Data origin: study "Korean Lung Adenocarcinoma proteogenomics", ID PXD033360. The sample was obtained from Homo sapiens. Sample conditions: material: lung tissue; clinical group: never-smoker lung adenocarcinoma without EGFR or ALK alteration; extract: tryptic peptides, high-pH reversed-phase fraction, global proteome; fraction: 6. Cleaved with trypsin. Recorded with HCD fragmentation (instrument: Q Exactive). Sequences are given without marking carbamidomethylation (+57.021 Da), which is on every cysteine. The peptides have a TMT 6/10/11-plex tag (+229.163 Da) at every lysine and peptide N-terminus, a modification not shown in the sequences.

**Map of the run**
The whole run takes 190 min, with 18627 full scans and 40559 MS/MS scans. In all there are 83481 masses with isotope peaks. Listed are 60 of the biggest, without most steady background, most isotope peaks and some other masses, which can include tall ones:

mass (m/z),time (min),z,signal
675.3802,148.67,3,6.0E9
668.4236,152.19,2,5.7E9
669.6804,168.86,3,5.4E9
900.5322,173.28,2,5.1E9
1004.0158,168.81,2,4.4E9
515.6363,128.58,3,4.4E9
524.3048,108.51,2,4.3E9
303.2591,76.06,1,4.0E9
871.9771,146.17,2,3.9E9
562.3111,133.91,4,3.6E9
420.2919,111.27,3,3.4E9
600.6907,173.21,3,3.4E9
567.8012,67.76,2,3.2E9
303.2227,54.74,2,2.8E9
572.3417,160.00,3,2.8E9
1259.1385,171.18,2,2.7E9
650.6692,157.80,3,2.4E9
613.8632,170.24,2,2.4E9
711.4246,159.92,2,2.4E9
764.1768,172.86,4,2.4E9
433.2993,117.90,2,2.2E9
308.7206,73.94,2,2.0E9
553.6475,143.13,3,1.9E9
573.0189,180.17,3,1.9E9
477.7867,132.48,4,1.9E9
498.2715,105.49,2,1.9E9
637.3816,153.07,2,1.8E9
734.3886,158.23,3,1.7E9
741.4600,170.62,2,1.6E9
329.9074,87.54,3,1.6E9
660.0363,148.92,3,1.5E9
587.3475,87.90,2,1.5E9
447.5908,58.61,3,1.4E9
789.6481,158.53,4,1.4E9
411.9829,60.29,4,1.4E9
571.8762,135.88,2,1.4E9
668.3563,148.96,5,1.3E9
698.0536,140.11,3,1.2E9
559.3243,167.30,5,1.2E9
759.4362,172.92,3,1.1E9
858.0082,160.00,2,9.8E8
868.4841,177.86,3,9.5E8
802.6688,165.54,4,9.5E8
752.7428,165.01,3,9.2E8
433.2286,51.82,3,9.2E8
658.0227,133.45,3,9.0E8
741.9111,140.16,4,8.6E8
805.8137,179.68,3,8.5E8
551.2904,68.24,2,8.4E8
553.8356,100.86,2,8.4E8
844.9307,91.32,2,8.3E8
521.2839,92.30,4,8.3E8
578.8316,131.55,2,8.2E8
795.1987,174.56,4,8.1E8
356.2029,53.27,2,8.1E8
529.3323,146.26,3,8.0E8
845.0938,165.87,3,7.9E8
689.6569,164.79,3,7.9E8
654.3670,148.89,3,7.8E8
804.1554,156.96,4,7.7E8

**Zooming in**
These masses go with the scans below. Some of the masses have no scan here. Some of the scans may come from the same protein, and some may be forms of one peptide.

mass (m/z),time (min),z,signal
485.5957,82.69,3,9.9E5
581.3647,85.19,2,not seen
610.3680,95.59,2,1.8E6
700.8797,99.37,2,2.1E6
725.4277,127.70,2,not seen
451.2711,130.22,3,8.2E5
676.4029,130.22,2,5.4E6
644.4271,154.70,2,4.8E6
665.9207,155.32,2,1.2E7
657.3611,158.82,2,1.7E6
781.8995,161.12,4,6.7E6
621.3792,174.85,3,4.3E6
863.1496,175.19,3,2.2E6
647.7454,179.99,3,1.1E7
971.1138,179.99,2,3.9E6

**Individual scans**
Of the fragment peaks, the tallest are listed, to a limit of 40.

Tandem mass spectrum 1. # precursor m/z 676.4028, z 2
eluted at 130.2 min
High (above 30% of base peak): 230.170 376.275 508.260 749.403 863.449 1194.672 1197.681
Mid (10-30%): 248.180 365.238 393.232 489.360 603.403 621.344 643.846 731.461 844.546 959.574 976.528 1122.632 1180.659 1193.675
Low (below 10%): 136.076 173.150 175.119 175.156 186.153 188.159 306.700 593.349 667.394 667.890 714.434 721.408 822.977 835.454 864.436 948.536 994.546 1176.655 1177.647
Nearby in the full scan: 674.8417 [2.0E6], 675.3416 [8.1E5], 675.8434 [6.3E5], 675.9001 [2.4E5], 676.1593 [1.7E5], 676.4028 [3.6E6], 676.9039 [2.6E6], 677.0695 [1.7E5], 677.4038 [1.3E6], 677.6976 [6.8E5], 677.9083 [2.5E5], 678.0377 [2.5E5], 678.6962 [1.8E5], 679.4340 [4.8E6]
Fragment matches: [(376.275, "y1 +K"), (489.360, "y2 +L"), (603.403, "y3 +N"), (731.461, "y4 +Q"), (844.546, "y5 +L"), (959.574, "y6 +D"), (393.232, "b1 +Y"), (508.260, "b2 +D"), (621.344, "b3 +L"), (749.403, "b4 +Q"), (863.449, "b5 +N"), (976.528, "b6 +L"), (714.434, "y4-17"), (365.238, "a1"), (593.349, "a3"), (721.408, "a4"), (835.454, "a5"), (948.536, "a6"), (667.394, "prec-18(2+)"), (667.890, "prec-17(2+)"), (136.076, "imm(Y)"), (230.170, "whole tag")]
First choice: YDLQNLK
Estimated confidence: confident
From: Receptor-type tyrosine-protein phosphatase C (PTPRC, P08575)

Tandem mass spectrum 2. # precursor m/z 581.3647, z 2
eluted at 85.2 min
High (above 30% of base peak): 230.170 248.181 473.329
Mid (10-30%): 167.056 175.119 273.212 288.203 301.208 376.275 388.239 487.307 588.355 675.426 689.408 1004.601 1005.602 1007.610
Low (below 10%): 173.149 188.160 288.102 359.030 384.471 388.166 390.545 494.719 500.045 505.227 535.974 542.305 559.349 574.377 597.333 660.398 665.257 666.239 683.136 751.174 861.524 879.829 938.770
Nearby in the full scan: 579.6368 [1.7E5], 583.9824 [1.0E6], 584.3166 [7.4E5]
Fragment matches: [(376.275, "y1 +K"), (473.329, "y2 +P"), (574.377, "y3 +T"), (675.426, "y4 +T"), (861.524, "y6 +SV"), (301.208, "b1 +A"), (388.239, "b2 +S"), (487.307, "b3 +V"), (588.355, "b4 +T"), (689.408, "b5 +T"), (273.212, "a1"), (230.170, "whole tag")]
First choice: ASVTTPK
Estimated confidence: confident
From: E3 ubiquitin-protein ligase HERC2 (HERC2, O95714)

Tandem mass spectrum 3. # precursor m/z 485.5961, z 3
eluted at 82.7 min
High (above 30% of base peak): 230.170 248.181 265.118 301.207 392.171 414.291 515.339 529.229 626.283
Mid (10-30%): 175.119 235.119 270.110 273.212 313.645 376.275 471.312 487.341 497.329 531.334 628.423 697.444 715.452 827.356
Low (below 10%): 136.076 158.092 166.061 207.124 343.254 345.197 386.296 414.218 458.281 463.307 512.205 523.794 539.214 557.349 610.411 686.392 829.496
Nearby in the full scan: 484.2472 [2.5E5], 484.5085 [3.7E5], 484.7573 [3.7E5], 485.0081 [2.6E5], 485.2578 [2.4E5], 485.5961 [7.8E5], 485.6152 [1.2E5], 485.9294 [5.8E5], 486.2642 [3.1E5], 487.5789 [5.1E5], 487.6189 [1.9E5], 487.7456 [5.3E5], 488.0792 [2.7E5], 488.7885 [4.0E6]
Fragment matches: [(175.119, "y1 +R"), (392.171, "y3 +GC"), (529.229, "y4 +H"), (265.118, "y4(2+)"), (626.283, "y5 +P"), (313.645, "y5(2+)"), (827.356, "y7 +SN"), (301.207, "b1 +A"), (414.291, "b2 +L"), (515.339, "b3 +T"), (628.423, "b4 +I"), (715.452, "b5 +S"), (829.496, "b6 +N"), (158.092, "y1-17"), (512.205, "y4-17"), (497.329, "b3-18"), (610.411, "b4-18"), (697.444, "b5-18"), (523.794, "b8-17(2+)"), (273.212, "a1"), (386.296, "a2"), (487.341, "a3"), (207.124, "PH-28 internal"), (235.119, "PH internal"), (230.170, "whole tag")]
First choice: ALTISNPHGCR
Estimated confidence: confident
From: Interferon regulatory factor 5 (IRF5, Q13568)

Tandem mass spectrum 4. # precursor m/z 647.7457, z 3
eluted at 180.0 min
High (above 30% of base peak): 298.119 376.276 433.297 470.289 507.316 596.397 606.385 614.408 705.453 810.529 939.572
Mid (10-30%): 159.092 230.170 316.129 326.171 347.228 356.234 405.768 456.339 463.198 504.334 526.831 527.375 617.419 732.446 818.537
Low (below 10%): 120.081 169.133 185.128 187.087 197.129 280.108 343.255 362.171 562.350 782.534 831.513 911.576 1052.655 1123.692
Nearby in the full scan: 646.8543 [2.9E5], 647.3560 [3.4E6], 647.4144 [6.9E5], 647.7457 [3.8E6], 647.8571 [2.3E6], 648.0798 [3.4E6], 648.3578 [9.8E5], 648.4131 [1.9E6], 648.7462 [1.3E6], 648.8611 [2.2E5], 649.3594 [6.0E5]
Fragment matches: [(376.276, "y1 +K"), (507.316, "y2 +M"), (606.385, "y3 +V"), (705.453, "y4 +V"), (818.537, "y5 +L"), (343.255, "b1 +I"), (456.339, "b2 +L"), (527.375, "b3 +A"), (614.408, "b4 +S"), (810.529, "b6 +PV"), (939.572, "b7 +E"), (1052.655, "b8 +L"), (1123.692, "b9 +A"), (596.397, "b4-18"), (782.534, "a6"), (911.576, "a7"), (169.133, "PV-28 internal"), (185.128, "LA internal"), (197.129, "PV internal"), (326.171, "PVE internal"), (230.170, "whole tag")]
First choice: ILASPVELALVVMK
Estimated confidence: confident
From: UDP-glucose:glycoprotein glucosyltransferase 1 (UGGT1, Q9NYU2)

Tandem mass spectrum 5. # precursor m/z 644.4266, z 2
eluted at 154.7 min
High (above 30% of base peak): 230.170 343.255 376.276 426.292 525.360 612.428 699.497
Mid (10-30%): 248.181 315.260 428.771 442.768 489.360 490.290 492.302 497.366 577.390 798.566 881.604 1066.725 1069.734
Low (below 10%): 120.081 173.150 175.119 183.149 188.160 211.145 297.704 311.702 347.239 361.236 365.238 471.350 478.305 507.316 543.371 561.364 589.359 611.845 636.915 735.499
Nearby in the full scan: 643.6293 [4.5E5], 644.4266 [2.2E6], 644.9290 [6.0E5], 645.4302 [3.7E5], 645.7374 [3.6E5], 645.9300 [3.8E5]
Fragment matches: [(376.276, "y1 +K"), (489.360, "y2 +L"), (699.497, "y4 +PL"), (798.566, "y5 +V"), (343.255, "b1 +L"), (490.290, "b2 +M[Oxidation]"), (589.359, "b3 +V"), (471.350, "y2-18"), (881.604, "y6-64"), (426.292, "b2-64"), (525.360, "b3-64"), (735.499, "b5-64"), (315.260, "a1"), (561.364, "a3"), (612.428, "prec-64(2+)"), (230.170, "whole tag")]
First choice: LM[Oxidation]VPLLK
Estimated confidence: confident
From: Importin-5 (IPO5, O00410) (or a close relative)

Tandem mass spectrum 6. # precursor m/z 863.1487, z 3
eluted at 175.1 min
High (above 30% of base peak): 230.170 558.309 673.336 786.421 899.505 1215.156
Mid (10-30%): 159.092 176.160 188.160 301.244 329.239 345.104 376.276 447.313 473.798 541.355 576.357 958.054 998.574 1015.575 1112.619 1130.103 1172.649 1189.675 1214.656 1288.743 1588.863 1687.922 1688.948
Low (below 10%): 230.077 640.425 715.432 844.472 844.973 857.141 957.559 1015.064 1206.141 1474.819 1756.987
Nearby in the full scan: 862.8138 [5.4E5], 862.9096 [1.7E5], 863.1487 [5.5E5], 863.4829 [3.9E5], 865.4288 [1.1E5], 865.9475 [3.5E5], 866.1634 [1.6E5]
Fragment matches: [(376.276, "y1 +K"), (447.313, "y2 +A"), (576.357, "y3 +E"), (473.798, "y6(2+) +TLR"), (1189.675, "y8 +NE"), (1288.743, "y9 +V"), (1474.819, "y10 +W"), (1588.863, "y11 +N"), (1687.922, "y12 +V"), (844.472, "y12(2+)"), (957.559, "y14(2+) +II"), (1015.064, "y15(2+) +D"), (329.239, "b1 +V"), (558.309, "b3 +ND"), (673.336, "b4 +D"), (786.421, "b5 +I"), (899.505, "b6 +I"), (998.574, "b7 +V"), (1112.619, "b8 +N"), (715.432, "y4-17"), (1172.649, "y8-17"), (301.244, "a1"), (857.141, "prec-17(3+)"), (230.077, "ND internal"), (345.104, "NDD internal"), (159.092, "imm(W)"), (230.170, "whole tag"), (844.973, "y12(2+) isotope"), (958.054, "y14(2+) isotope")]
First choice: VNDDIIVNWVNETLREAK at M+1
Estimated confidence: confident
From: Plastin-2 (LCP1, P13796)

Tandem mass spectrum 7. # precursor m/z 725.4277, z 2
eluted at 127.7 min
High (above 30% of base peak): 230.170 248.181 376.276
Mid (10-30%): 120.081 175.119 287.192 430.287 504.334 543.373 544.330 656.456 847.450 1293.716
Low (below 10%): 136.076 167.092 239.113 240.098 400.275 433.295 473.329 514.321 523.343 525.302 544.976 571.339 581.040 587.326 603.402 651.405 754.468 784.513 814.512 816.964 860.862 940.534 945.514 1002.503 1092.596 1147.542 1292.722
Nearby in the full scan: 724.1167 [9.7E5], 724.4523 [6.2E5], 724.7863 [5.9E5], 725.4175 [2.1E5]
Fragment matches: [(376.276, "y1 +K"), (504.334, "y2 +Q"), (603.402, "y3 +V"), (287.192, "b1 +G"), (400.275, "b2 +I"), (514.321, "b3 +N"), (571.339, "b4 +G"), (847.450, "b6 +FE"), (120.081, "imm(F)"), (230.170, "whole tag")]
First choice: GINGFEVQK
Estimated confidence: fairly confident
From: tRNA wybutosine-synthesizing protein 3 homolog (TYW3, Q6IPR3)

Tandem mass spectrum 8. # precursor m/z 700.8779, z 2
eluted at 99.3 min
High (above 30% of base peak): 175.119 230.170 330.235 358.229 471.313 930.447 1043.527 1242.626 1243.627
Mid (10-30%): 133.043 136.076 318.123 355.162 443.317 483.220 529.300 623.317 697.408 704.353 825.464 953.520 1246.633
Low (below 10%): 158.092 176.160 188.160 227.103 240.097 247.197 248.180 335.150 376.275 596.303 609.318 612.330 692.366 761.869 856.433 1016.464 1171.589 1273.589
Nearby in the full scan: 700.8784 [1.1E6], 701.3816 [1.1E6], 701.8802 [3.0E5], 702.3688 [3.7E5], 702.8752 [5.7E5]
Fragment matches: [(175.119, "y1 +R"), (335.150, "y2 +C"), (704.353, "y5 +QQL"), (930.447, "y7 +PE"), (1043.527, "y8 +L"), (358.229, "b1 +Q"), (471.313, "b2 +L"), (697.408, "b4 +PE"), (825.464, "b5 +Q"), (953.520, "b6 +Q"), (158.092, "y1-17"), (318.123, "y2-17"), (330.235, "a1"), (443.317, "a2"), (692.366, "prec-17(2+)"), (227.103, "PE internal"), (355.162, "PEQ internal"), (483.220, "PEQQ internal"), (596.303, "PEQQL internal"), (133.043, "imm(C(cam))"), (230.170, "whole tag")]
First choice: QLPEQQLCR
Estimated confidence: confident
From: Macrophage-stimulating protein receptor (MST1R, Q04912)

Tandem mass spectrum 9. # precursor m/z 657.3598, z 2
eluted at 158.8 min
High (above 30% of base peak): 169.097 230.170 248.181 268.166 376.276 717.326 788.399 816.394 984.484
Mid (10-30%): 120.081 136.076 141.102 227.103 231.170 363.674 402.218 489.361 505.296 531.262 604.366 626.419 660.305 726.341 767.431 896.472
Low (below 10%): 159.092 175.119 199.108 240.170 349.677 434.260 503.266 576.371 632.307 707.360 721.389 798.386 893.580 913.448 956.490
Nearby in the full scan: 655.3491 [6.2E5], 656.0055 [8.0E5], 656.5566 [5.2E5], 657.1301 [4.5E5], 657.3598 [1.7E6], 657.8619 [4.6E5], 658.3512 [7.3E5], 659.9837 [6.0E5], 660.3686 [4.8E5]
Fragment matches: [(231.170, "y2 +VI"), (402.218, "b2 +GD"), (531.262, "b3 +E"), (660.305, "b4 +E"), (717.326, "b5 +G"), (816.394, "b6 +V"), (913.448, "b7 +P"), (984.484, "b8 +A"), (798.386, "b6-18"), (503.266, "a3"), (632.307, "a4"), (788.399, "a6"), (956.490, "a8"), (268.166, "VPA internal"), (230.170, "whole tag")]
First choice: GDEEGVPAVVI
Estimated confidence: confident
From: Plastin-2 (LCP1, P13796)

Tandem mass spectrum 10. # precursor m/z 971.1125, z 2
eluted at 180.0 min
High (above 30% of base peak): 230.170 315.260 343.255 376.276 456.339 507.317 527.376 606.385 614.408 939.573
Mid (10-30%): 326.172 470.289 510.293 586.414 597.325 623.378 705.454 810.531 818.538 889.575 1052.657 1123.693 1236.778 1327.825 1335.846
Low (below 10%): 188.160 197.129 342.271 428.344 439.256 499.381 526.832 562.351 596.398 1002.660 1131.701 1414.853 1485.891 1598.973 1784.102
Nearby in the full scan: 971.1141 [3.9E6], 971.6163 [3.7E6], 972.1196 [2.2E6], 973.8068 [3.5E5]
Same neutral mass as scan 4, at another charge and at about the same time. The peaks in common include scan 4's b7, b8, b9, y1, y2, y3, y4 and y5.
Fragment matches: [(376.276, "y1 +K"), (507.317, "y2 +M"), (606.385, "y3 +V"), (705.454, "y4 +V"), (818.538, "y5 +L"), (889.575, "y6 +A"), (1002.660, "y7 +L"), (1131.701, "y8 +E"), (1327.825, "y10 +PV"), (1414.853, "y11 +S"), (1485.891, "y12 +A"), (1598.973, "y13 +L"), (343.255, "b1 +I"), (456.339, "b2 +L"), (527.376, "b3 +A"), (614.408, "b4 +S"), (810.531, "b6 +PV"), (939.573, "b7 +E"), (1052.657, "b8 +L"), (1123.693, "b9 +A"), (1236.778, "b10 +L"), (1335.846, "b11 +V"), (596.398, "b4-18"), (315.260, "a1"), (428.344, "a2"), (499.381, "a3"), (586.414, "a4"), (197.129, "PV internal"), (326.172, "PVE internal"), (439.256, "PVEL internal"), (510.293, "PVELA internal"), (623.378, "PVELAL internal"), (230.170, "whole tag")]
First choice: ILASPVELALVVMK
Estimated confidence: confident
From: UDP-glucose:glycoprotein glucosyltransferase 1 (UGGT1, Q9NYU2)

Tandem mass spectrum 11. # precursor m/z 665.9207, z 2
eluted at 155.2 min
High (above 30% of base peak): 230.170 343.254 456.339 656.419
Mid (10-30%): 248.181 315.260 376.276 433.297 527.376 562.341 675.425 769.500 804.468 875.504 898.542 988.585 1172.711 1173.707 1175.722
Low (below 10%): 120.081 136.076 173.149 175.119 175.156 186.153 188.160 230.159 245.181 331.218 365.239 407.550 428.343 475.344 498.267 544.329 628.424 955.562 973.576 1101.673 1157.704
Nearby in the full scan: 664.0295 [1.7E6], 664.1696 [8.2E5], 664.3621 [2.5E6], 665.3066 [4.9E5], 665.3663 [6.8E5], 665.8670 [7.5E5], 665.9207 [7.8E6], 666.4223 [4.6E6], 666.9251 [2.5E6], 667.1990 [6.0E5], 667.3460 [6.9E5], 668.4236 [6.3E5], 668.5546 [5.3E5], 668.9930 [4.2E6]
Fragment matches: [(376.276, "y1 +K"), (433.297, "y2 +G"), (562.341, "y3 +E"), (675.425, "y4 +L"), (804.468, "y5 +E"), (875.504, "y6 +A"), (988.585, "y7 +L"), (343.254, "b1 +L"), (456.339, "b2 +L"), (527.376, "b3 +A"), (656.419, "b4 +E"), (769.500, "b5 +L"), (898.542, "b6 +E"), (955.562, "b7 +G"), (544.329, "y3-18"), (315.260, "a1"), (428.343, "a2"), (628.424, "a4"), (230.170, "whole tag")]
First choice: LLAELEGK
Estimated confidence: confident
From: TNF receptor-associated factor 1 (TRAF1, Q13077)

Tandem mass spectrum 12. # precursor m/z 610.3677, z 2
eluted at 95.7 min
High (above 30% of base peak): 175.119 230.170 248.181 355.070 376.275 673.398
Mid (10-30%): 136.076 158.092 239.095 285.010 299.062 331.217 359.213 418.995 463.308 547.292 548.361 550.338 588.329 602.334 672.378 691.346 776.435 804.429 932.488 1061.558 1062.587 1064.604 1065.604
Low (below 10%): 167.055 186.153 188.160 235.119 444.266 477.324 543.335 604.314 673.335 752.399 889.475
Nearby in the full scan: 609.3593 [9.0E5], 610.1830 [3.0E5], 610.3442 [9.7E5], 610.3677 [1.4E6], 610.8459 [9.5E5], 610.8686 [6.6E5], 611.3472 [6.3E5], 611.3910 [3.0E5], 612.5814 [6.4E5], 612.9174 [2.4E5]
Fragment matches: [(376.275, "y1 +K"), (477.324, "y2 +T"), (548.361, "y3 +A"), (359.213, "b1 +E"), (543.335, "b3 +LA"), (672.378, "b4 +E"), (331.217, "a1"), (230.170, "whole tag")]
First choice: ELAEATK
Estimated confidence: confident
From: Phospholipid-transporting ATPase ABCA1 (ABCA1, O95477)

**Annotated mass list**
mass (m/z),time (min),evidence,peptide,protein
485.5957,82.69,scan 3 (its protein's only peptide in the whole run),ALTISNPHGCR,IRF5 (rests on one peptide)
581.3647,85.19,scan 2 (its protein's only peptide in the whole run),ASVTTPK,HERC2 (rests on one peptide)
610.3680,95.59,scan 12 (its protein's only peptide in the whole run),ELAEATK,ABCA1 (rests on one peptide)
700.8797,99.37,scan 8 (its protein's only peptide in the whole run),QLPEQQLCR,MST1R (rests on one peptide)
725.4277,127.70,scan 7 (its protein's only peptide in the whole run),GINGFEVQK,TYW3 (rests on one peptide)
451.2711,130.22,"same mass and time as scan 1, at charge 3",YDLQNLK,PTPRC
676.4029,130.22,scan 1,YDLQNLK,PTPRC
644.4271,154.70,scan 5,LM[Oxidation]VPLLK,IPO5 (or a close relative)
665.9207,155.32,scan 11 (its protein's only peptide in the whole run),LLAELEGK,TRAF1 (rests on one peptide)
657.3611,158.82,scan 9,GDEEGVPAVVI,LCP1
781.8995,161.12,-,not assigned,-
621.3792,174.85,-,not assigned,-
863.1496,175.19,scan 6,VNDDIIVNWVNETLREAK at M+1,LCP1
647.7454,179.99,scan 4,ILASPVELALVVMK,UGGT1
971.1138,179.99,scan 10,ILASPVELALVVMK,UGGT1

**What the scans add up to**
- Scans 6 and 9: 2 peptides of Plastin-2 (LCP1, P13796). These scans cover residues 310-320 and 516-533 of its 627 residues.